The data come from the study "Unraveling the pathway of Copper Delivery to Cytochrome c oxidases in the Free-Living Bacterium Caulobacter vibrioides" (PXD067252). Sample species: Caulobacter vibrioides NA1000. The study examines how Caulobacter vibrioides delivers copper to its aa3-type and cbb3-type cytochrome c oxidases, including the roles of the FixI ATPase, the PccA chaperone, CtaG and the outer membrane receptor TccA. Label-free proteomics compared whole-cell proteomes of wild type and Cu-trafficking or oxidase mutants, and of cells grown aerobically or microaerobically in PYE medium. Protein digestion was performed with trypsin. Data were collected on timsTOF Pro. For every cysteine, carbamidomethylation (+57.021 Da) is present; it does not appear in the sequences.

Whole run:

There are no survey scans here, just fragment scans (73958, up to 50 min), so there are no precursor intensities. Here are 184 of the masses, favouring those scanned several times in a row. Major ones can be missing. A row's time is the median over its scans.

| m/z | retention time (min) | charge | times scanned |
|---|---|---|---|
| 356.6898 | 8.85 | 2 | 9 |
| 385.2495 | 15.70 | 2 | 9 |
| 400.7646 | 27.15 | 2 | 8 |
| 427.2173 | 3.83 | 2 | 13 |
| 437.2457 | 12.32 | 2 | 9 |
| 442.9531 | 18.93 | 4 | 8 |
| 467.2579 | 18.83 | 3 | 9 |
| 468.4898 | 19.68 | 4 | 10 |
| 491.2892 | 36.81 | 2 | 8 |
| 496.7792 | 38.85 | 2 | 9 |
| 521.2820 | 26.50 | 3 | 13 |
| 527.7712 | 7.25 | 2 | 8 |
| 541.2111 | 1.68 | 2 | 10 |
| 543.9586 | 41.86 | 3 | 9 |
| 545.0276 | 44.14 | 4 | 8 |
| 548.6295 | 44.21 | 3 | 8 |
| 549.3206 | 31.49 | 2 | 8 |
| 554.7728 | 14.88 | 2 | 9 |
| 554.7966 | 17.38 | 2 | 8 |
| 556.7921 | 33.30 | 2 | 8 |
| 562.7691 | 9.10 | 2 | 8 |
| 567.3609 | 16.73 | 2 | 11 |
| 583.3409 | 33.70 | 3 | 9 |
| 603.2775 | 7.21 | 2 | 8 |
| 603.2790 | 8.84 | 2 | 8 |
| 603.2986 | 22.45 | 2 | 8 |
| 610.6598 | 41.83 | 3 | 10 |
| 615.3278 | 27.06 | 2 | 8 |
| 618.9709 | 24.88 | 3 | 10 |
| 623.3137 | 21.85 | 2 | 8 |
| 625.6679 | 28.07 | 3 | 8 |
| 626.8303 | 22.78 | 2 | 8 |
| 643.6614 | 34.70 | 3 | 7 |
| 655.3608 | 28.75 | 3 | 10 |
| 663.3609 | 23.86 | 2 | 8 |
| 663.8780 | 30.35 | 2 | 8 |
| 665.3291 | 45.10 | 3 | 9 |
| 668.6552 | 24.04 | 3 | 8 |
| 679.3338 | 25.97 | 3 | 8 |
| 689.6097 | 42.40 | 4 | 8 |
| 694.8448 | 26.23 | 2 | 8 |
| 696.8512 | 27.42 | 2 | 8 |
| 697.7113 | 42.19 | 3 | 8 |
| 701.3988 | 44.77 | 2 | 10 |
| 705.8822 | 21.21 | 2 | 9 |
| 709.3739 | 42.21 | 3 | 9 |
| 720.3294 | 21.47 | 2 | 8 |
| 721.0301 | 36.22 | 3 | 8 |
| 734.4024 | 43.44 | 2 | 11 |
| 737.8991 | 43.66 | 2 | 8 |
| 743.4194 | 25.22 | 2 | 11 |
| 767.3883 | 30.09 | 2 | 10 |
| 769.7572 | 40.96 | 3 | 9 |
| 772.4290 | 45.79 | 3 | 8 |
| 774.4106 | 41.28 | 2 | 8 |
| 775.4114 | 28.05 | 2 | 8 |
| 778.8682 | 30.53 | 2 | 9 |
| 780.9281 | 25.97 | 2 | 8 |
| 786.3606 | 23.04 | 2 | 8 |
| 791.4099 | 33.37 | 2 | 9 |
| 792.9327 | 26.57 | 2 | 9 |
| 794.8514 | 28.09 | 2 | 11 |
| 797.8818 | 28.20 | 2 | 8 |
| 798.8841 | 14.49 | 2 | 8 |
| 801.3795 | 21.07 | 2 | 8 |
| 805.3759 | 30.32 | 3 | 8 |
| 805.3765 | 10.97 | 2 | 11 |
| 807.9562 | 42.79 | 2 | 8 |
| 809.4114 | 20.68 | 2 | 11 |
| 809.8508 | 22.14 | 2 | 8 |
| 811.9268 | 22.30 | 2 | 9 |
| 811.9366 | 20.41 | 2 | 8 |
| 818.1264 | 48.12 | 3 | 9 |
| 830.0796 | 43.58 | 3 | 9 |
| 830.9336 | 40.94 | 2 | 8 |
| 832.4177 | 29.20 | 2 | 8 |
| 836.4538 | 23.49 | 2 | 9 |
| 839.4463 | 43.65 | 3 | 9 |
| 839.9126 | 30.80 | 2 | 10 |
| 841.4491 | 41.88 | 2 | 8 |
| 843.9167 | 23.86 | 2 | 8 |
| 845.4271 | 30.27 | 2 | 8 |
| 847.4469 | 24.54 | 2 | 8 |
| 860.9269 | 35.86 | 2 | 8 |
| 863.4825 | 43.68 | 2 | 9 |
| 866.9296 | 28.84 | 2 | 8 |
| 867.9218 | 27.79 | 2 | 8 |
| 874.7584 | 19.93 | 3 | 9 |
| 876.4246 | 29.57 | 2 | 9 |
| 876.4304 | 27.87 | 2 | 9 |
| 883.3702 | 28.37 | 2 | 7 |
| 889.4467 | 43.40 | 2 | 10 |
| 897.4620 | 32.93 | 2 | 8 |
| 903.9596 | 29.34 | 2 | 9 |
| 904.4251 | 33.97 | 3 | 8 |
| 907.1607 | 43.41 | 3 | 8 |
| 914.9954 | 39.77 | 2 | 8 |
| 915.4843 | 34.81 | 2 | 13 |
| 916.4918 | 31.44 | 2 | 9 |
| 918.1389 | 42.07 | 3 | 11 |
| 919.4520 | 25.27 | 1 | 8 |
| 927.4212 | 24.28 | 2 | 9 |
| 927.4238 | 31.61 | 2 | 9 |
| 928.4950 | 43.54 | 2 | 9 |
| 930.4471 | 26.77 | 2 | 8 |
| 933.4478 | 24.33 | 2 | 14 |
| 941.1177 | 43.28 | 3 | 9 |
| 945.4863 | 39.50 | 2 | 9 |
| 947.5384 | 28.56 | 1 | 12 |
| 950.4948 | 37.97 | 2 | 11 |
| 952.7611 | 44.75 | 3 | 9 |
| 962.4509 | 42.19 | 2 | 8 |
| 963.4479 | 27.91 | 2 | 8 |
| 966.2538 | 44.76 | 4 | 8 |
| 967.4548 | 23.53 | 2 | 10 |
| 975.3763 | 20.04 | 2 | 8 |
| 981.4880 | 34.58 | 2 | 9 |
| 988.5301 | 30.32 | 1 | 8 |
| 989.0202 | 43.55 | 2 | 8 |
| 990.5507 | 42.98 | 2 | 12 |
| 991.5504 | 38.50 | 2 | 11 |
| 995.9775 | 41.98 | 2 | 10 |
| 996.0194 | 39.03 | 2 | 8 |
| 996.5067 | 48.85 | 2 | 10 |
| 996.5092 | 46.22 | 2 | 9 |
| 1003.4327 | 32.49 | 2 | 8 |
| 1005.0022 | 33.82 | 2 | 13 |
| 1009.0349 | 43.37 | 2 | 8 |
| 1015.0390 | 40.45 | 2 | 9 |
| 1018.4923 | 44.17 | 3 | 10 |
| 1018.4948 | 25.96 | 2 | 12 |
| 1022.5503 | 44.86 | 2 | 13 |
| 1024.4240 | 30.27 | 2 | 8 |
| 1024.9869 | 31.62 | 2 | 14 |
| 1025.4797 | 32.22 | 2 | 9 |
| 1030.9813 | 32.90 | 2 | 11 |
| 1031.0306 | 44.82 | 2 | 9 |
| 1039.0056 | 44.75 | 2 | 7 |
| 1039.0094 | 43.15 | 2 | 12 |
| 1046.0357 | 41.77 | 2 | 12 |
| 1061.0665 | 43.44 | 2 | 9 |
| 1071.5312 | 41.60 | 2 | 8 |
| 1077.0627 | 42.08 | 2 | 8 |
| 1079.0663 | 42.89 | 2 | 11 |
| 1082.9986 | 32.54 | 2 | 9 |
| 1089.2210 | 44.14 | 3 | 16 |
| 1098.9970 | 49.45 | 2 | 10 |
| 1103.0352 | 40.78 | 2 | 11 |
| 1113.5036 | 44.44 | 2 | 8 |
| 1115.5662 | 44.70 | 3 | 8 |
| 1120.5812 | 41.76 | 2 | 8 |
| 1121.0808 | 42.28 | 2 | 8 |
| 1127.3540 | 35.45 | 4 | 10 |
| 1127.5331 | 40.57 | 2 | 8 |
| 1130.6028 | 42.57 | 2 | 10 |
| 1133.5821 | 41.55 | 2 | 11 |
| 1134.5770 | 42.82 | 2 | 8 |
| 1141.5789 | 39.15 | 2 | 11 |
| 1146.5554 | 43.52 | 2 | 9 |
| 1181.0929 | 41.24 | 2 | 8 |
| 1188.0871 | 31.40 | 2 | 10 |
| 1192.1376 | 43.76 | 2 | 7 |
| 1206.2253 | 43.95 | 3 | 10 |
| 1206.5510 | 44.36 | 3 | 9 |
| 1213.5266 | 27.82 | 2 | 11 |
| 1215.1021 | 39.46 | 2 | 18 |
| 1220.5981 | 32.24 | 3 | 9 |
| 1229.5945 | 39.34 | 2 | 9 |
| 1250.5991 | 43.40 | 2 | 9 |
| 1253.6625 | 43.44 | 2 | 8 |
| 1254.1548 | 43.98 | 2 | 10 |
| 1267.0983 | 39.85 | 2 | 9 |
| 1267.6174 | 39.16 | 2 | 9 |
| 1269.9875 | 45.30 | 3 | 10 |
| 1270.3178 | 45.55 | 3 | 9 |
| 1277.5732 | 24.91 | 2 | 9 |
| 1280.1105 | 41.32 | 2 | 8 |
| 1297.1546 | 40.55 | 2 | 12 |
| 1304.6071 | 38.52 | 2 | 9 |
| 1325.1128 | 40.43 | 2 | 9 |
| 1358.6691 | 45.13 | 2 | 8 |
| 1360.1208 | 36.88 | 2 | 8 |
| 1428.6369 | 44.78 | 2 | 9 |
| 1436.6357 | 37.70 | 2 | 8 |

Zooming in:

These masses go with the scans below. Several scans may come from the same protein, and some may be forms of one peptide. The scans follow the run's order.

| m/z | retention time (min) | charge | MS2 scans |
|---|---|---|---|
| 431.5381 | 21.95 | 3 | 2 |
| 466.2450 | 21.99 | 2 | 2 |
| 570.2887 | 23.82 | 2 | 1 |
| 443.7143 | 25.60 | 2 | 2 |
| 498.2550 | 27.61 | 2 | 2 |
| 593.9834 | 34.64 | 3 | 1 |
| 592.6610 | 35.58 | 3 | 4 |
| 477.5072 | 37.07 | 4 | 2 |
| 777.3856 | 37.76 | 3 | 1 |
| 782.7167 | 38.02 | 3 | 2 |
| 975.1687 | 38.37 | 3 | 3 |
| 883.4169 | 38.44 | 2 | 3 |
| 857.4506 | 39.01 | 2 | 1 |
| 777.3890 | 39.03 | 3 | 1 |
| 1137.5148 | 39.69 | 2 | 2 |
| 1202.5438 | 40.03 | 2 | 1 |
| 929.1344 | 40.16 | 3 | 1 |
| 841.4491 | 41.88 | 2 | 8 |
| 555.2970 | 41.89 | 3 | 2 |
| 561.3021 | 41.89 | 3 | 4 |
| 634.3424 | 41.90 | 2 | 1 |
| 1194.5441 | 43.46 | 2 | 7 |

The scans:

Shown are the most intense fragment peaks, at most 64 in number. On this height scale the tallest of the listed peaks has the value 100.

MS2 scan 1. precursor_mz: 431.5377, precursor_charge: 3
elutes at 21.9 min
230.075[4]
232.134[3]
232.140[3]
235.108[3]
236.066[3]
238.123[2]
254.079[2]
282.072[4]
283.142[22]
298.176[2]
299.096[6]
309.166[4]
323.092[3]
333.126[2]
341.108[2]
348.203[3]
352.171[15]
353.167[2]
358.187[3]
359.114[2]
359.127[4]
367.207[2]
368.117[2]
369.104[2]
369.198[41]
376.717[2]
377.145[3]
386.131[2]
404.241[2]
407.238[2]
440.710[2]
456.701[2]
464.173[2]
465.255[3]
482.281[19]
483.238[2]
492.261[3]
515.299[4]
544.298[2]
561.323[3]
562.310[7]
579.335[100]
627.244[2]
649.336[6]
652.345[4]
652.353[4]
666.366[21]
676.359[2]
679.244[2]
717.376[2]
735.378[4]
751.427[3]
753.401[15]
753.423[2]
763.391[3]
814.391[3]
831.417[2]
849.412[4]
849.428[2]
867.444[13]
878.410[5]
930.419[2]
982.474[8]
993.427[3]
Potential peptides:
  YFDNSSPIHGR: confident, 99%
From: Aldehyde dehydrogenase (CCNA_03695, A0A0H3CCV8)
Annotated peaks:
mz,ion
230.075,internal DN
232.140,y2
283.142,a2
298.176,internal SPI
348.203,internal PIH
352.171,y3-NH3
369.198,y3
377.145,internal FDN
465.255,y4-NH3
482.281,y4
562.310,y5-NH3
579.335,y5
627.244,b5
649.336,y6-NH3
666.366,y6
735.378,y7-H2O
753.401,y7
849.428,y8-H2O
867.444,y8
982.474,y9

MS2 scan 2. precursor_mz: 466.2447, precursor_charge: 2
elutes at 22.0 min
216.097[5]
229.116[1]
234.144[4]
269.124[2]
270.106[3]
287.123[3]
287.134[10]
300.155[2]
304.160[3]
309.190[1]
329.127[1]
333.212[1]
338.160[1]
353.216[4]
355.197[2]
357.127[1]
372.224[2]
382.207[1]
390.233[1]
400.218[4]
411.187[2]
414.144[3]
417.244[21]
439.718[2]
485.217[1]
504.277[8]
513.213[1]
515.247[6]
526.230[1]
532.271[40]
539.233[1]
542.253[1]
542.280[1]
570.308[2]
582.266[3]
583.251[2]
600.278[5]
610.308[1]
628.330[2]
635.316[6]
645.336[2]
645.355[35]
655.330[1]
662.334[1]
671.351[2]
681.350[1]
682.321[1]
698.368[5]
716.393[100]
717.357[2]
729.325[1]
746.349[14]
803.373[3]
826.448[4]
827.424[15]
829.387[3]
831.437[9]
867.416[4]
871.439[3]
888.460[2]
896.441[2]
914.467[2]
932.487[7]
Potential peptides:
  SQAIDIER: confident, 99%
From: Aldehyde dehydrogenase (CCNA_03695, A0A0H3CCV8)
Annotated peaks:
mz,ion
216.097,b2
229.116,internal ID
269.124,b3-H2O
270.106,b3-NH3
287.134,b3
300.155,internal AID
304.160,y2
372.224,a4
382.207,b4-H2O
400.218,b4
417.244,y3
515.247,b5
532.271,y4
628.330,b6
645.355,y5
716.393,y6
826.448,y7-H2O
827.424,y7-NH3

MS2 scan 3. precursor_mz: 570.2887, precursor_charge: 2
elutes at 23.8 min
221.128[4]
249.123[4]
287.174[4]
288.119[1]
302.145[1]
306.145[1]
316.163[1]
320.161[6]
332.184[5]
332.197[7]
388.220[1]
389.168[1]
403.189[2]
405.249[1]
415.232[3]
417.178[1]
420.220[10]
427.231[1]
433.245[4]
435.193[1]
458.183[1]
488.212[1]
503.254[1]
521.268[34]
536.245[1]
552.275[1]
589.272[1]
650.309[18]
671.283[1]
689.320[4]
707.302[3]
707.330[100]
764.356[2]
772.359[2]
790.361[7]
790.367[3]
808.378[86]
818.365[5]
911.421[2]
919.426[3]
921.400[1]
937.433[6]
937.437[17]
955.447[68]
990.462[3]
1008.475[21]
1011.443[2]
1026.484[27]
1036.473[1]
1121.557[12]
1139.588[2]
Potential peptides:
  IAFTGETSTGR: confident, 99%
From: Aldehyde dehydrogenase (CCNA_03695, A0A0H3CCV8)
Annotated peaks:
mz,ion
221.128,internal FT-CO
249.123,internal FT
288.119,internal TGE
306.145,internal FTG
316.163,y3-NH3
320.161,internal AFT
332.197,b3
389.168,internal TGET
403.189,y4-NH3
405.249,a4
415.232,b4-H2O
420.220,y4
433.245,b4
503.254,y5-H2O
521.268,y5
650.309,y6
689.320,y7-H2O
707.330,y7
790.367,y8-H2O
808.378,y8
937.437,y9-H2O
955.447,y9
1008.475,y10-H2O
1026.484,y10

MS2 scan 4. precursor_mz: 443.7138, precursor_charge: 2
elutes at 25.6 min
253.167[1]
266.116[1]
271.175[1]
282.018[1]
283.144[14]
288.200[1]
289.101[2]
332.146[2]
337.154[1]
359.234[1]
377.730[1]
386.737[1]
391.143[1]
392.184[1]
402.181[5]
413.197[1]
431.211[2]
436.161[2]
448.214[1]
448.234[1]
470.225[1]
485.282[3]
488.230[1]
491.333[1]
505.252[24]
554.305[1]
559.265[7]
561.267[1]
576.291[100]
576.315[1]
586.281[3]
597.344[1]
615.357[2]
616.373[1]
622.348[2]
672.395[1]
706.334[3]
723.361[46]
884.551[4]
Potential peptides:
  YFAGCLR: confident, 99%
From: Aldehyde dehydrogenase (CCNA_03695, A0A0H3CCV8)
Annotated peaks:
mz,ion
271.175,y2-NH3
283.144,a2
288.200,y2
402.181,internal AGCL
431.211,y3-NH3
436.161,internal FAGC
448.234,y3
488.230,y4-NH3
505.252,y4
559.265,y5-NH3
576.291,y5
706.334,y6-NH3
723.361,y6

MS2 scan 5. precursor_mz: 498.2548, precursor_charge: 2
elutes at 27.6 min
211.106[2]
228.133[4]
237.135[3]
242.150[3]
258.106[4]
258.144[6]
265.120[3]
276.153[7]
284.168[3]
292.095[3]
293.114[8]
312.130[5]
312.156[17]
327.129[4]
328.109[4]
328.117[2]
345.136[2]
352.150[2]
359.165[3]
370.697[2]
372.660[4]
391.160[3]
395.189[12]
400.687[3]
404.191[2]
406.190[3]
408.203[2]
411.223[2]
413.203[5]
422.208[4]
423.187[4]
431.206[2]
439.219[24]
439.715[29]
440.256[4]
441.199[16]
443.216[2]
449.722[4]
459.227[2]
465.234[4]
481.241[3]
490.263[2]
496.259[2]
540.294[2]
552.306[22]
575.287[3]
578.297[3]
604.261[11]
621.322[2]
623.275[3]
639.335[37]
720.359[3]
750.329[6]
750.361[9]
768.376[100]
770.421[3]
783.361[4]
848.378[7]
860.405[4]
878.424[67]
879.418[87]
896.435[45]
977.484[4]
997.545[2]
Potential peptides:
  VQESIYEK: confident, 99%
From: Aldehyde dehydrogenase (CCNA_03695, A0A0H3CCV8)
Annotated peaks:
mz,ion
211.106,b2-NH3
228.133,b2
258.106,internal QE
258.144,y2-H2O
265.120,internal YE-CO
276.153,y2
293.114,internal YE
439.219,y3
439.715,y7-H2O++
552.306,y4
621.322,y5-H2O
639.335,y5
720.359,b6
750.361,y6-H2O
768.376,y6
878.424,y7-H2O
879.418,y7-NH3
896.435,y7

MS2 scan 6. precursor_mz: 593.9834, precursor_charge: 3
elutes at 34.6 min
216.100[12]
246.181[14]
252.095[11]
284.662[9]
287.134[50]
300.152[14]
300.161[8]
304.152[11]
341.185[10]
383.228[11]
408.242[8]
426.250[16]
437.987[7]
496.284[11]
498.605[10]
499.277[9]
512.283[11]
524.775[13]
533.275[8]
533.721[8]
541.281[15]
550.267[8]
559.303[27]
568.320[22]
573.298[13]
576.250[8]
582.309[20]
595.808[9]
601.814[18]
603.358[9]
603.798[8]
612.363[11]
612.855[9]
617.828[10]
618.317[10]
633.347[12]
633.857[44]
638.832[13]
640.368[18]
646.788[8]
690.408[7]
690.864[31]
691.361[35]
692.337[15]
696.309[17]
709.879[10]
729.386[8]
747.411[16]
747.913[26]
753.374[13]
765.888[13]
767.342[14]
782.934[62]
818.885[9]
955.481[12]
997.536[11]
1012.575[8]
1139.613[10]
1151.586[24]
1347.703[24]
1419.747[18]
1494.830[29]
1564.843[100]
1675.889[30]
Against scan 2, this peptide measures about 848.45 Da heavier. The peaks in common include scan 2's b2 and b3. Shifted by that mass: that scan's y6 to 1564.843 (y15 here).
Potential peptides:
  SQAIDIERALDAAHAAK: fairly confident, 90%
From: Aldehyde dehydrogenase (CCNA_03695, A0A0H3CCV8)
Annotated peaks:
mz,ion
216.100,b2
284.662,y6++
287.134,b3
300.152,internal AID
426.250,y4
498.605,y14+++
512.283,y10++
568.320,y6
633.347,y12++
690.864,y13++
691.361,y13++ isotope
747.411,y14++
747.913,y14++ isotope
782.934,y15++
1564.843,y15
1675.889,y16-NH3

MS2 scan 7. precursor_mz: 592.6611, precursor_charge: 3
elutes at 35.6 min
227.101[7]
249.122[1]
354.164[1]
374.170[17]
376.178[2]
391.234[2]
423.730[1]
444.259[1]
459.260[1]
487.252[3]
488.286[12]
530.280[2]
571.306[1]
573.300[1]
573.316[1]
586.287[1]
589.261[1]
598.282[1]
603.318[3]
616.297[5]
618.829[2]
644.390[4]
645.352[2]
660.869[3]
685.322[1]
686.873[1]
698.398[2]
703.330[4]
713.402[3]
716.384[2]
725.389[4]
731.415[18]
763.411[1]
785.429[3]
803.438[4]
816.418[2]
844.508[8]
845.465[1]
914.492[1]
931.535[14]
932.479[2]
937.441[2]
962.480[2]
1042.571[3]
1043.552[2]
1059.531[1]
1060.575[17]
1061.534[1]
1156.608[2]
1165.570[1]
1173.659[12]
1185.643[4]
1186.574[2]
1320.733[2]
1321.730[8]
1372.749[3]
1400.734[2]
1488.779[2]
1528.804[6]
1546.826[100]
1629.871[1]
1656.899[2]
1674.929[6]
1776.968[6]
Potential peptides:
  TKPEFIESLSRPPFK: confident, 99%
From: Aldehyde dehydrogenase (CCNA_03695, A0A0H3CCV8)
Annotated peaks:
mz,ion
227.101,internal PE
374.170,internal PEF
391.234,y3
444.259,internal SLSR
487.252,internal PEFI
488.286,y4
586.287,b5-NH3
603.318,b5
616.297,internal PEFIE
644.390,y5
660.869,y11++
698.398,b6-H2O
703.330,internal PEFIES
713.402,y6-H2O
725.389,y12++
731.415,y6
844.508,y7
931.535,y8
932.479,b8
1042.571,y9-H2O
1043.552,y9-NH3
1060.575,y9
1173.659,y10
1320.733,y11
1528.804,y13-H2O
1546.826,y13
1629.871,b14
1656.899,y14-H2O
1674.929,y14

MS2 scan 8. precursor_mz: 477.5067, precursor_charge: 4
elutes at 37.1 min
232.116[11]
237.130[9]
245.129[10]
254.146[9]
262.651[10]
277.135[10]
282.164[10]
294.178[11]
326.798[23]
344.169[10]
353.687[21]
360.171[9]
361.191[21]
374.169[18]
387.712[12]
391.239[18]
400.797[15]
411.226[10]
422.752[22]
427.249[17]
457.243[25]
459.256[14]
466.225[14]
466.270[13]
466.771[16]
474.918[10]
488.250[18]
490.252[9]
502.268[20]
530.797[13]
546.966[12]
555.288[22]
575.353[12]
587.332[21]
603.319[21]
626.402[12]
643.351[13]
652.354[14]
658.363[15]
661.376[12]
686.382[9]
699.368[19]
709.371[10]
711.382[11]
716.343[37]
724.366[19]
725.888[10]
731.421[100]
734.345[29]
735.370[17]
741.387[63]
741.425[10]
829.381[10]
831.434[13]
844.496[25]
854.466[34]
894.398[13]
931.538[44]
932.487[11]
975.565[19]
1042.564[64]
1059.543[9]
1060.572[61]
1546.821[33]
Relative to scan 7, this peptide measures about 131.04 Da heavier. Shared peaks include scan 7's y3, y6, y7, y8, y9 and y13. Moved by the same mass: scan 7's b5 to 734.345 (b6 here).
Potential peptides:
  MTKPEFIESLSRPPFK: confident, 99%
From: Aldehyde dehydrogenase (CCNA_03695, A0A0H3CCV8)
Annotated peaks:
mz,ion
245.129,internal PF
294.178,y2
344.169,b3-NH3
361.191,b3
374.169,internal PEF
391.239,y3
422.752,y7++
466.270,y8++
502.268,internal KPEF
530.797,y9++
587.332,y10++
652.354,y11-NH3++
716.343,b6-H2O
731.421,y6
734.345,b6
844.496,y7
931.538,y8
1042.564,y9-H2O
1060.572,y9
1546.821,y13

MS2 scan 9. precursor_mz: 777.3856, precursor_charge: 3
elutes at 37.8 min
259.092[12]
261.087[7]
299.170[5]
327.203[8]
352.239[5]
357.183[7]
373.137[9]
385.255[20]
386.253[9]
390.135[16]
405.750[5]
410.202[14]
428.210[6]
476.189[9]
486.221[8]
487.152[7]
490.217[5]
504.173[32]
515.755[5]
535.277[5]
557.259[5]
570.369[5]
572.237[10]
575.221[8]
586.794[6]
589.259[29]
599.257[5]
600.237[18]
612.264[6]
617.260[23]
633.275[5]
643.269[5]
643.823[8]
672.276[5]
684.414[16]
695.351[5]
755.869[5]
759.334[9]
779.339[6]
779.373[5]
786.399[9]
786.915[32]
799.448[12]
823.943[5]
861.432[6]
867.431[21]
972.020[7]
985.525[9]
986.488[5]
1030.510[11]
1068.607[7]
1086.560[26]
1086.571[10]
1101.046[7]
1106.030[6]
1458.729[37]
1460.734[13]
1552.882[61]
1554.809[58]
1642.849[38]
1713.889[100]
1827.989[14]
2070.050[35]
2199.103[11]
Potential peptides:
  MEENLAALATAETWDNGKPIR: confident, 99%
From: Aldehyde dehydrogenase (CCNA_03695, A0A0H3CCV8)
Annotated peaks:
mz,ion
259.092,internal EE
261.087,b2
299.170,internal NLA
327.203,internal AALA
373.137,internal EEN
385.255,y3
390.135,b3
428.210,internal ENLA
486.221,internal EENL
487.152,b4-NH3
504.173,b4
535.277,y9-NH3++
570.369,y5
599.257,b5-H2O
600.237,b5-NH3
617.260,b5
643.823,y11++
684.414,y6
759.334,b7
786.399,y14++
799.448,y7
985.525,y8
1086.571,y9
1458.729,y13
1554.809,y14-NH3
1642.849,y15
1713.889,y16
2070.050,y19
2199.103,y20

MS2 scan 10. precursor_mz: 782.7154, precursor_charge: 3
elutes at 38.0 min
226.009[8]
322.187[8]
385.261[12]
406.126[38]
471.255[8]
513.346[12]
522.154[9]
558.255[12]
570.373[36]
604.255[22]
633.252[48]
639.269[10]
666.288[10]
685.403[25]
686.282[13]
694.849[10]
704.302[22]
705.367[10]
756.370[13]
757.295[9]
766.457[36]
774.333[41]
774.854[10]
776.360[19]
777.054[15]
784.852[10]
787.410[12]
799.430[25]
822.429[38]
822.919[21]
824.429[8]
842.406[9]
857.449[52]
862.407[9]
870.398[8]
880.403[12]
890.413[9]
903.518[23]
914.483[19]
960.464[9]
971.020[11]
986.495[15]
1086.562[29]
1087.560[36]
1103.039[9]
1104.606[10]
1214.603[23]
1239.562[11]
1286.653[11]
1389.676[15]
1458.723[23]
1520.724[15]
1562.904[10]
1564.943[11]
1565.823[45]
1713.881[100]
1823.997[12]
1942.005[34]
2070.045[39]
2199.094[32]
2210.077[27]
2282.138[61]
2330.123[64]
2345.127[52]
Relative to scan 9, the neutral mass is about 15.99 Da heavier. Shared peaks include scan 9's y3, y5, y7, y9, y13, y16, y19 and y20. Shifted by that mass: scan 9's b3 to 406.126, b5 to 633.252.
Potential peptides:
  M(ox)EENLAALATAETWDNGKPIR: confident, 98%
From: Aldehyde dehydrogenase (CCNA_03695, A0A0H3CCV8)
Annotated peaks:
mz,ion
385.261,y3
406.126,b3
513.346,y4
570.373,y5
633.252,b5
686.282,b6-H2O
704.302,b6
777.054,prec-NH3+++
799.430,y7
857.449,y16++
870.398,b8-H2O
971.020,y18++
1086.562,y9
1087.560,y9 isotope
1286.653,y11
1458.723,y13
1713.881,y16
2070.045,y19
2199.094,y20

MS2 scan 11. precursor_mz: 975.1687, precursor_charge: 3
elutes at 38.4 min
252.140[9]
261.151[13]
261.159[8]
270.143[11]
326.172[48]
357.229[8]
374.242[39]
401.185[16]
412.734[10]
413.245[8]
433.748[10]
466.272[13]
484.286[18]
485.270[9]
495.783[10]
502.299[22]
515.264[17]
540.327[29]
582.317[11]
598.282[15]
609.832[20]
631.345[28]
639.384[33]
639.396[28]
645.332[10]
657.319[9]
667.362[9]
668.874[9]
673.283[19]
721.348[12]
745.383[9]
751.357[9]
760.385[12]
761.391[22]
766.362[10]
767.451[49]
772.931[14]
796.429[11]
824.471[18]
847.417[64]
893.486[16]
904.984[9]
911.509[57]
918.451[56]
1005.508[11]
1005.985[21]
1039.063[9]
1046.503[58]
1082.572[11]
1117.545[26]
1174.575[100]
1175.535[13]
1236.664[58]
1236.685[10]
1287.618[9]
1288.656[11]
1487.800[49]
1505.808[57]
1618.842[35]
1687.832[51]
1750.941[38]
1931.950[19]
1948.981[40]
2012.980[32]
Potential peptides:
  RVNAVVQGSPLDPATMIGAQASEEQLNK: confident, 99%
From: Aldehyde dehydrogenase (CCNA_03695, A0A0H3CCV8)
Annotated peaks:
mz,ion
261.159,y2
270.143,internal PAT
326.172,internal PLD
374.242,y3
401.185,internal PATM
412.734,b8++
484.286,y4-H2O
485.270,y4-NH3
495.783,b10-H2O++
502.299,y4
540.327,b5
609.832,b12-H2O++
631.345,y5
639.396,b6
667.362,b13++
751.357,y14-H2O++
760.385,y6
767.451,b7
824.471,b8
847.417,y7
893.486,b9-H2O
911.509,b9
918.451,y8
1039.063,b21++
1046.503,y9
1082.572,b22++
1117.545,y10
1174.575,y11
1236.664,b12
1487.800,b15-H2O
1505.808,b15
1618.842,b16-H2O
1687.832,y16
2012.980,y19

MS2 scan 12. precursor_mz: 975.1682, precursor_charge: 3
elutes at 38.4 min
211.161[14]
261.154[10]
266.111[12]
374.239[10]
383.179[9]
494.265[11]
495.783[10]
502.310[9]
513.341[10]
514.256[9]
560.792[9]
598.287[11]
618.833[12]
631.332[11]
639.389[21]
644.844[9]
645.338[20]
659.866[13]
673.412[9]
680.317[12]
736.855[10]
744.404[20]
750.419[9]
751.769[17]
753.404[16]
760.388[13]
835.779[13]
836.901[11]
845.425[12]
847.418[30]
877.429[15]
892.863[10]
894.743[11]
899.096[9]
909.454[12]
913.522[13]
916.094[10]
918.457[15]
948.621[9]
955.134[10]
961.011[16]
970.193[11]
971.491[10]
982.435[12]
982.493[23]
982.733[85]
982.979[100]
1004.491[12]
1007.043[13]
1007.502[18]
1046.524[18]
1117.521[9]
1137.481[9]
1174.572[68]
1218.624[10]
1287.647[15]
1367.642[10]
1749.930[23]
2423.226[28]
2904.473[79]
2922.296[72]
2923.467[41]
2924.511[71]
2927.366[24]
Same precursor as scan 11 and at about the same time. The peaks in common include that scan's y2, y3, y5, y6, y7, y8, y9 and y11.
Potential peptides:
  RVNAVVQGSPLDPATMIGAQASEEQLNK: fairly confident, 90%
From: Aldehyde dehydrogenase (CCNA_03695, A0A0H3CCV8)
Annotated peaks:
mz,ion
261.154,y2
374.239,y3
495.783,b10-H2O++
618.833,b12++
631.332,y5
639.389,b6
744.404,b15-H2O++
750.419,b7-NH3
753.404,b15++
760.388,y6
847.418,y7
918.457,y8
1046.524,y9
1174.572,y11
1287.647,y12
1749.930,b17

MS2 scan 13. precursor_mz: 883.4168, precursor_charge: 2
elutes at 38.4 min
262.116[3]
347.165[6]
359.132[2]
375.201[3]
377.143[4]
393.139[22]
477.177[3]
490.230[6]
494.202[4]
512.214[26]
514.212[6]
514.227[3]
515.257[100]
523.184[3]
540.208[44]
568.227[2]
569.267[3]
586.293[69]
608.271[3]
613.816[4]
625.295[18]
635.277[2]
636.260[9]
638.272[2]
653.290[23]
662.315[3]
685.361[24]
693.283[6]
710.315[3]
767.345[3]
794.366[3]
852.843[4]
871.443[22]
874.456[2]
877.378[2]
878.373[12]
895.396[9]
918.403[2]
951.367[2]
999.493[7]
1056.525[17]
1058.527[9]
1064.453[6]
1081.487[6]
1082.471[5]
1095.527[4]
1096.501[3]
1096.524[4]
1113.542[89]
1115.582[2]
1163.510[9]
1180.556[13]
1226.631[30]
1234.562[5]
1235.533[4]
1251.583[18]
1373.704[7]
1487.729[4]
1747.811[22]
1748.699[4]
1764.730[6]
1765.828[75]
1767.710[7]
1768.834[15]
Potential peptides:
  YDNFIGGQWVAPADGR: confident, 99%
From: Aldehyde dehydrogenase (CCNA_03695, A0A0H3CCV8)
Annotated peaks:
mz,ion
262.116,internal NF
347.165,y3
375.201,internal NFI
377.143,internal DNF
393.139,b3
490.230,internal DNFI
512.214,a4
515.257,y5
523.184,b4-NH3
540.208,b4
569.267,y6-NH3
586.293,y6
613.816,y12++
625.295,a5
635.277,b5-H2O
636.260,b5-NH3
653.290,b5
685.361,y7
693.283,b6-NH3
710.315,b6
767.345,b7
871.443,y8
877.378,b8-H2O
878.373,b8-NH3
895.396,b8
999.493,y9
1056.525,y10
1064.453,b9-NH3
1081.487,b9
1095.527,y11-H2O
1096.524,y11-NH3
1113.542,y11
1163.510,b10-NH3
1180.556,b10
1226.631,y12
1234.562,b11-NH3
1251.583,b11
1373.704,y13
1487.729,y14
1765.828,prec

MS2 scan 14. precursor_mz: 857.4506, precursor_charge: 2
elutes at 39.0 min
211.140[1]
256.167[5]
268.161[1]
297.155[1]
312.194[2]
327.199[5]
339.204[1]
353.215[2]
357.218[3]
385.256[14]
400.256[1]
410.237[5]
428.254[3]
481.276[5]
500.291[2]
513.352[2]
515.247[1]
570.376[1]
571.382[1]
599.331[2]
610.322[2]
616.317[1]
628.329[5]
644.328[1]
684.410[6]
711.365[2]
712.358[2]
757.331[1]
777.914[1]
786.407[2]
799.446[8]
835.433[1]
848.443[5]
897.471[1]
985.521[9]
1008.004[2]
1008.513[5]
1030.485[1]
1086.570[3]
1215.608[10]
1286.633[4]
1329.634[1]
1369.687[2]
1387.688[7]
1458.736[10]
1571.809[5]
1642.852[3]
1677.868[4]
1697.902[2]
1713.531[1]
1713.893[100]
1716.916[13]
Relative to scan 9, this peptide measures about 616.25 Da lighter. Shared peaks include that scan's y5, y6, y7, y8, y9, y13, y14++ and y15.
Potential peptides:
  AALATAETWDNGKPIR: confident, 99%
From: Aldehyde dehydrogenase (CCNA_03695, A0A0H3CCV8)
Annotated peaks:
mz,ion
256.167,b3
327.199,b4
385.256,y3
400.256,a5
410.237,b5-H2O
428.254,b5
481.276,b6-H2O
513.352,y4
570.376,y5
610.322,b7-H2O
628.329,b7
684.410,y6
711.365,b8-H2O
777.914,y14-NH3++
786.407,y14++
799.446,y7
848.443,prec-H2O++
985.521,y8
1030.485,b10
1086.570,y9
1215.608,y10
1286.633,y11
1329.634,b13
1369.687,y12-H2O
1387.688,y12
1458.736,y13
1571.809,y14
1642.852,y15
1713.893,prec

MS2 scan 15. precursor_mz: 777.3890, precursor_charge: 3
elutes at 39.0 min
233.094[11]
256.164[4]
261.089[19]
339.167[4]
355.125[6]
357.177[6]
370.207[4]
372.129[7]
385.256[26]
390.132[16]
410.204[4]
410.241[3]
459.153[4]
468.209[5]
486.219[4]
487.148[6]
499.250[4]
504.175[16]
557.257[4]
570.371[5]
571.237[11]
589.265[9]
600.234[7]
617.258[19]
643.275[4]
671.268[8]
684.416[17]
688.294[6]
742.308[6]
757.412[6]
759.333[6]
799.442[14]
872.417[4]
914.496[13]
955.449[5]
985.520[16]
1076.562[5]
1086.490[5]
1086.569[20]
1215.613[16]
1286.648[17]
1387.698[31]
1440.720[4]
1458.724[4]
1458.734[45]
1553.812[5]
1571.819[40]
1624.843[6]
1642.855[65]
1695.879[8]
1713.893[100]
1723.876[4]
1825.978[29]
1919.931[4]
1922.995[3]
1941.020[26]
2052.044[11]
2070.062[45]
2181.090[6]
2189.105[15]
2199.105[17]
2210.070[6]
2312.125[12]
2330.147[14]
Same precursor as scan 9. The peaks in common include that scan's y7, y8, y9, y13, y15, y16, y19 and y20.
Potential peptides:
  MEENLAALATAETWDNGKPIR: confident, 99%
From: Aldehyde dehydrogenase (CCNA_03695, A0A0H3CCV8)
Annotated peaks:
mz,ion
233.094,a2
256.164,internal LAA
261.089,b2
339.167,internal ENL-H2O
357.177,internal ENL
370.207,internal NLAA
385.256,y3
390.132,b3
486.219,internal EENL
487.148,b4-NH3
504.175,b4
570.371,y5
589.265,a5
600.234,b5-NH3
617.258,b5
671.268,b6-NH3
684.416,y6
688.294,b6
742.308,b7-NH3
759.333,b7
799.442,y7
872.417,b8
985.520,y8
1086.569,y9
1215.613,y10
1286.648,y11
1387.698,y12
1440.720,y13-H2O
1458.734,y13
1553.812,y14-H2O
1571.819,y14
1624.843,y15-H2O
1642.855,y15
1695.879,y16-H2O
1713.893,y16
1922.995,y18-H2O
1941.020,y18
2052.044,y19-H2O
2070.062,y19
2181.090,y20-H2O
2199.105,y20
2330.147,prec

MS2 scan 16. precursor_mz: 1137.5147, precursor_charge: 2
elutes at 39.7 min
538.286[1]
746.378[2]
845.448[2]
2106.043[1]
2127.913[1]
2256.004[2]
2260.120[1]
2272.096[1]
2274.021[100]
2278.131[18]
Potential peptides:
  SPNIFFDDVAREDDDYLDK: tentative, 60%
From: Aldehyde dehydrogenase (CCNA_03695, A0A0H3CCV8), if the peptide is right
Annotated peaks:
mz,ion
538.286,y4
2127.913,b18
2274.021,prec

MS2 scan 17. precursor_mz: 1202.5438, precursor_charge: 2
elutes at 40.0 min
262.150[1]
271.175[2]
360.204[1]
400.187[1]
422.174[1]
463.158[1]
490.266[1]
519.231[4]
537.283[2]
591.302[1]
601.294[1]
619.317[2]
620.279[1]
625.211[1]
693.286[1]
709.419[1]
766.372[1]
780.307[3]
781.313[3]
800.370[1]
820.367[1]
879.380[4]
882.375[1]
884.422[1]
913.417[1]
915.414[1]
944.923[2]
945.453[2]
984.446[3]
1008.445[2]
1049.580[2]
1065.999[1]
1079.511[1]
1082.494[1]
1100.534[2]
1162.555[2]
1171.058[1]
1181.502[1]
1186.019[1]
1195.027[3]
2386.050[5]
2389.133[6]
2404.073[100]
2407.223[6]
Potential peptides:
  ALEGFTM(ox)FALNQGEVCTCPSR: fairly confident, 90%
From: Aldehyde dehydrogenase (CCNA_03695, A0A0H3CCV8)
Annotated peaks:
mz,ion
262.150,y2
519.231,y4
601.294,b6-H2O
619.317,b6
620.279,y5
780.307,y6
879.380,y7
913.417,b8
984.446,b9
1008.445,y17-H2O++
1079.511,b10-H2O
2404.073,prec

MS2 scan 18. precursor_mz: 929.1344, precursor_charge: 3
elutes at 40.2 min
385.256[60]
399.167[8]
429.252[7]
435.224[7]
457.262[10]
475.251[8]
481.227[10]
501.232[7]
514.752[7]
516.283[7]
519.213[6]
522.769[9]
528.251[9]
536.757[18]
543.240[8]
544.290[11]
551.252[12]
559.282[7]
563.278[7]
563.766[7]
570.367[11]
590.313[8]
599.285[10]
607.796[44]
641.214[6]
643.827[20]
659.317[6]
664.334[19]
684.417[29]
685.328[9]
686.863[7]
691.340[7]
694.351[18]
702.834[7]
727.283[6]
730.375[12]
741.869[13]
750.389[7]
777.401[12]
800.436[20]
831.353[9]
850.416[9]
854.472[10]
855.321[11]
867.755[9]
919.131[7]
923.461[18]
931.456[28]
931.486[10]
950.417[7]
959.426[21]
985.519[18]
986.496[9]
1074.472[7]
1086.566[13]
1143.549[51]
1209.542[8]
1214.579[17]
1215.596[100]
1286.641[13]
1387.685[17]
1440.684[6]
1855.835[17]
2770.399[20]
Relative to scan 15, this peptide measures about 455.24 Da heavier. The peaks in common include scan 15's y3, y5, y6, y8, y9, y10, y11 and y12. Shifted by that mass: that scan's b4 to 959.426 (b8 here), b6 to 1143.549 (b10 here), b7 to 1214.579 (b11 here).
Potential peptides:
  IADRMEENLAALATAETWDNGKPIR: confident, 99%
From: Aldehyde dehydrogenase (CCNA_03695, A0A0H3CCV8)
Annotated peaks:
mz,ion
385.256,y3
528.251,b9-NH3++
536.757,b9++
563.278,b10-H2O++
563.766,b10-NH3++
570.367,y5
599.285,b11-NH3++
607.796,b11++
643.827,y11++
664.334,b12++
684.417,y6
691.340,b13-NH3++
694.351,y12++
741.869,b14-NH3++
750.389,b14++
777.401,y14-H2O++
850.416,b16++
867.755,y23+++
923.461,prec-NH3+++
959.426,b8
985.519,y8
1086.566,y9
1143.549,b10
1214.579,b11
1215.596,y10
1286.641,y11
1387.685,y12

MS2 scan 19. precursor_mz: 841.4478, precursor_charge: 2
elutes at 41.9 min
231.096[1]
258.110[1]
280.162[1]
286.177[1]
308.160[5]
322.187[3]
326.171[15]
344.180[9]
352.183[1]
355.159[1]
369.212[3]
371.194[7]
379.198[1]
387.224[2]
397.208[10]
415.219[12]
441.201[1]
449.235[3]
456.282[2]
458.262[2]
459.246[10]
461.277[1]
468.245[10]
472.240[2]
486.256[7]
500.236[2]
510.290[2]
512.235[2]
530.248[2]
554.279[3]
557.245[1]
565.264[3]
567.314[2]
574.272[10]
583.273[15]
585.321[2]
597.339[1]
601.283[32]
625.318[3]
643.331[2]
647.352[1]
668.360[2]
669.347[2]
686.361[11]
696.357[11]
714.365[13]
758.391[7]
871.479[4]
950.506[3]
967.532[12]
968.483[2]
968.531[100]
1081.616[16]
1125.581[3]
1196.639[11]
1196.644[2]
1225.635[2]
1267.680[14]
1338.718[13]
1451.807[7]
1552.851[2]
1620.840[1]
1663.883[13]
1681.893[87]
Potential peptides:
  ETLAADIPLAIDHFR: confident, 99%
From: Aldehyde dehydrogenase (CCNA_03695, A0A0H3CCV8)
Annotated peaks:
mz,ion
231.096,b2
258.110,internal AAD
286.177,internal TLA
322.187,y2
326.171,b3-H2O
344.180,b3
371.194,internal LAAD
387.224,a4
397.208,b4-H2O
415.219,b4
458.262,a5
459.246,y3
468.245,b5-H2O
486.256,b5
510.290,internal PLAID
557.245,y4-NH3
574.272,y4
583.273,b6-H2O
601.283,b6
647.352,internal PLAIDH
669.347,y5-H2O
696.357,b7-H2O
714.365,b7
758.391,y6
871.479,y7
968.531,y8
1081.616,y9
1196.644,y10
1267.680,y11
1338.718,y12
1451.807,y13
1552.851,y14
1681.893,prec

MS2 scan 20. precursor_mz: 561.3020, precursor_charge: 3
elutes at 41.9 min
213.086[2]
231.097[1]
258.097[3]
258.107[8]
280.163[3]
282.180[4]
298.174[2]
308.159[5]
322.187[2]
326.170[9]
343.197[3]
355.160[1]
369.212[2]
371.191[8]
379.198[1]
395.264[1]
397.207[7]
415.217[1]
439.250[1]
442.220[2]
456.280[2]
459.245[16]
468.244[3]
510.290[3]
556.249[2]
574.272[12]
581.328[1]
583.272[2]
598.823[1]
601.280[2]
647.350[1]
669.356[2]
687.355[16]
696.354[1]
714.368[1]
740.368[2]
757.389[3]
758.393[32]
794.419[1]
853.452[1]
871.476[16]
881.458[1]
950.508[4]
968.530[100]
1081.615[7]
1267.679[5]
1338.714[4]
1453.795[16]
The same neutral mass as scan 19, in a different charge state and at about the same time. Shared peaks include that scan's y3, y4, y6, y7, y8, y9, y11 and y12.
Potential peptides:
  ETLAADIPLAIDHFR: confident, 99%
From: Aldehyde dehydrogenase (CCNA_03695, A0A0H3CCV8)
Annotated peaks:
mz,ion
213.086,b2-H2O
231.097,b2
258.107,internal AAD
282.180,internal PLA
322.187,y2
326.170,b3-H2O
371.191,y6-NH3++
395.264,internal IPLA
397.207,b4-H2O
415.217,b4
442.220,y3-NH3
459.245,y3
468.244,b5-H2O
510.290,internal PLAID
574.272,y4
583.272,b6-H2O
598.823,y10++
601.280,b6
647.350,internal PLAIDH
687.355,y5
696.354,b7-H2O
714.368,b7
758.393,y6
871.476,y7
968.530,y8
1081.615,y9
1267.679,y11
1338.714,y12

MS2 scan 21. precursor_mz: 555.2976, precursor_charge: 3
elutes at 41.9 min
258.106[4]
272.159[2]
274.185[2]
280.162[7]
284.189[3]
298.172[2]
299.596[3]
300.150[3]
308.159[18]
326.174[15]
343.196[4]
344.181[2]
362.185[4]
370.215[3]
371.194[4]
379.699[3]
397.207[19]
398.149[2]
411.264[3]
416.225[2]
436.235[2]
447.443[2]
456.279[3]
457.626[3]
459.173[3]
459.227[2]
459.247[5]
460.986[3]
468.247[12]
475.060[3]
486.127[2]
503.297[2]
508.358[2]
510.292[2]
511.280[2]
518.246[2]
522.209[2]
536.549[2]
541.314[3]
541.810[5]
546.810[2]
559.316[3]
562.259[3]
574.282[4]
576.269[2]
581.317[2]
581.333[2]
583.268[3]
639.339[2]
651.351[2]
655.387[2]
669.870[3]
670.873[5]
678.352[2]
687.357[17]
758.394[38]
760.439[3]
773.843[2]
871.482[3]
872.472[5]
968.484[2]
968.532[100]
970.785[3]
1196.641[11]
Relative to scan 19, this peptide measures about 18.01 Da lighter. Shared peaks include scan 19's y3, y4, y6, y7, y8 and y10. Moved by the same mass: that scan's b3 to 326.174, b4 to 397.207, b5 to 468.247, b6 to 583.268.
Potential peptides:
  (pyro)-ETLAADIPLAIDHFR: leaning, 75%
From: Aldehyde dehydrogenase (CCNA_03695, A0A0H3CCV8), if the peptide is right
Annotated peaks:
mz,ion
298.172,a3
308.159,b3-H2O
326.174,b3
344.181,y5++
371.194,y6-NH3++
379.699,y6++
397.207,b4
436.235,y7++
459.247,y3
468.247,b5
510.292,internal PLAID
541.314,y9++
574.282,y4
583.268,b6
669.870,y12++
678.352,b7-H2O
687.357,y5
758.394,y6
871.482,y7
968.532,y8
1196.641,y10

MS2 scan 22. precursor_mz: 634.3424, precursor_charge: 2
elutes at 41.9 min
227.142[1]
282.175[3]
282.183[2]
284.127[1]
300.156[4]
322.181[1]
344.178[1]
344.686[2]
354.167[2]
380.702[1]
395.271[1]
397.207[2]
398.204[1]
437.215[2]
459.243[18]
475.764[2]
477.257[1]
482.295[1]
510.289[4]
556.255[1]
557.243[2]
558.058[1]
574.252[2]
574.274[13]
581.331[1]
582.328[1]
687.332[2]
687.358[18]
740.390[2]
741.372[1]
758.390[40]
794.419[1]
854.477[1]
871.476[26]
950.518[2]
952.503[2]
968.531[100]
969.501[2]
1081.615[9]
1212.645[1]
Compared with scan 19, this peptide measures about 414.21 Da lighter. The peaks in common include scan 19's y3, y4, y6, y7, y8 and y9. Moved by the same mass: that scan's b7 to 300.156 (b3 here).
Potential peptides:
  ADIPLAIDHFR: confident, 99%
From: Aldehyde dehydrogenase (CCNA_03695, A0A0H3CCV8)
Annotated peaks:
mz,ion
282.183,internal PLA
300.156,b3
344.178,y5++
397.207,b4
437.215,internal AIDH
459.243,y3
475.764,y8-H2O++
482.295,a5
510.289,b5
556.255,y4-H2O
557.243,y4-NH3
574.274,y4
581.331,b6
687.358,y5
740.390,y6-H2O
741.372,y6-NH3
758.390,y6
871.476,y7
950.518,y8-H2O
968.531,y8
1081.615,y9

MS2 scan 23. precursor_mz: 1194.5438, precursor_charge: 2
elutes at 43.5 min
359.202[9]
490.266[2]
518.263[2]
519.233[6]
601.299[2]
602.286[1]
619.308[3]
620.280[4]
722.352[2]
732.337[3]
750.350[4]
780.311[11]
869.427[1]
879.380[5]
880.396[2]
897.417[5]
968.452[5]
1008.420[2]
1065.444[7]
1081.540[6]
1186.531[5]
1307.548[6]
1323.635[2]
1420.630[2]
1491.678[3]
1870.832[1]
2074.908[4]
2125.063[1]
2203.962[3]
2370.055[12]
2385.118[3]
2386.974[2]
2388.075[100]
Against scan 17, the neutral mass is about 16.00 Da lighter. Shared peaks include that scan's b6, y4, y5, y6 and y7. Moved by the same mass: that scan's b8 to 897.417, b9 to 968.452.
Potential peptides:
  ALEGFTMFALNQGEVCTCPSR: confident, 99%
From: Aldehyde dehydrogenase (CCNA_03695, A0A0H3CCV8)
Annotated peaks:
mz,ion
359.202,y3
490.266,a5
518.263,b5
519.233,y4
601.299,b6-H2O
619.308,b6
620.280,y5
722.352,a7
732.337,b7-H2O
750.350,b7
780.311,y6
869.427,a8
879.380,y7
897.417,b8
968.452,b9
1008.420,y8
1065.444,y9
1081.540,b10
1307.548,y11
1323.635,b12
1420.630,y12
1491.678,y13
1870.832,y16
2074.908,y18
2203.962,y19
2388.075,prec

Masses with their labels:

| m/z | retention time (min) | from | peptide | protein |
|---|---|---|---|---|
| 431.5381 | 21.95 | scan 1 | YFDNSSPIHGR | Aldehyde dehydrogenase (A0A0H3CCV8) |
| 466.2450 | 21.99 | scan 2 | SQAIDIER | Aldehyde dehydrogenase (A0A0H3CCV8) |
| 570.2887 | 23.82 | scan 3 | IAFTGETSTGR | Aldehyde dehydrogenase (A0A0H3CCV8) |
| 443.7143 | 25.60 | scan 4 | YFAGCLR | Aldehyde dehydrogenase (A0A0H3CCV8) |
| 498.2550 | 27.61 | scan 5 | VQESIYEK | Aldehyde dehydrogenase (A0A0H3CCV8) |
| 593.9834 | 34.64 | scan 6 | SQAIDIERALDAAHAAK | Aldehyde dehydrogenase (A0A0H3CCV8) |
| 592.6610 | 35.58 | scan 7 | TKPEFIESLSRPPFK | Aldehyde dehydrogenase (A0A0H3CCV8) |
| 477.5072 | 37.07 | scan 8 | MTKPEFIESLSRPPFK | Aldehyde dehydrogenase (A0A0H3CCV8) |
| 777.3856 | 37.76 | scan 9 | MEENLAALATAETWDNGKPIR | Aldehyde dehydrogenase (A0A0H3CCV8) |
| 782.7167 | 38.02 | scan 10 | M(ox)EENLAALATAETWDNGKPIR | Aldehyde dehydrogenase (A0A0H3CCV8) |
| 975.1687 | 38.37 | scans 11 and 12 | RVNAVVQGSPLDPATMIGAQASEEQLNK | Aldehyde dehydrogenase (A0A0H3CCV8) |
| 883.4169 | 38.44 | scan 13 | YDNFIGGQWVAPADGR | Aldehyde dehydrogenase (A0A0H3CCV8) |
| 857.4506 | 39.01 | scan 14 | AALATAETWDNGKPIR | Aldehyde dehydrogenase (A0A0H3CCV8) |
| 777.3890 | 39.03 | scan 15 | MEENLAALATAETWDNGKPIR | Aldehyde dehydrogenase (A0A0H3CCV8) |
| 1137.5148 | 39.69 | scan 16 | SPNIFFDDVAREDDDYLDK (uncertain) | Aldehyde dehydrogenase (A0A0H3CCV8), if the peptide is right |
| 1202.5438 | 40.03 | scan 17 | ALEGFTM(ox)FALNQGEVCTCPSR | Aldehyde dehydrogenase (A0A0H3CCV8) |
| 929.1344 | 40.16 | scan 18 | IADRMEENLAALATAETWDNGKPIR | Aldehyde dehydrogenase (A0A0H3CCV8) |
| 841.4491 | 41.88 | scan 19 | ETLAADIPLAIDHFR | Aldehyde dehydrogenase (A0A0H3CCV8) |
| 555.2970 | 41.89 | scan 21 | (pyro)-ETLAADIPLAIDHFR (uncertain) | Aldehyde dehydrogenase (A0A0H3CCV8), if the peptide is right |
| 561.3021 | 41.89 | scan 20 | ETLAADIPLAIDHFR | Aldehyde dehydrogenase (A0A0H3CCV8) |
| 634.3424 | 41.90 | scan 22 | ADIPLAIDHFR | Aldehyde dehydrogenase (A0A0H3CCV8) |
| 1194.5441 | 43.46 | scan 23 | ALEGFTMFALNQGEVCTCPSR | Aldehyde dehydrogenase (A0A0H3CCV8) |

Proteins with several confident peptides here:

- Scans 1, 2, 3, 4, 5, 6, 7, 8, 9, 10, 11, 12, 13, 14, 15, 17, 18, 19, 20, 22 and 23: 16 peptides of Aldehyde dehydrogenase (CCNA_03695, A0A0H3CCV8). These scans cover residues 1-16, 19-45, 53-69, 87-133, 236-246, 286-306, 309-316 and 324-351 of its 506 residues. Scans 16 and 21 may belong here too.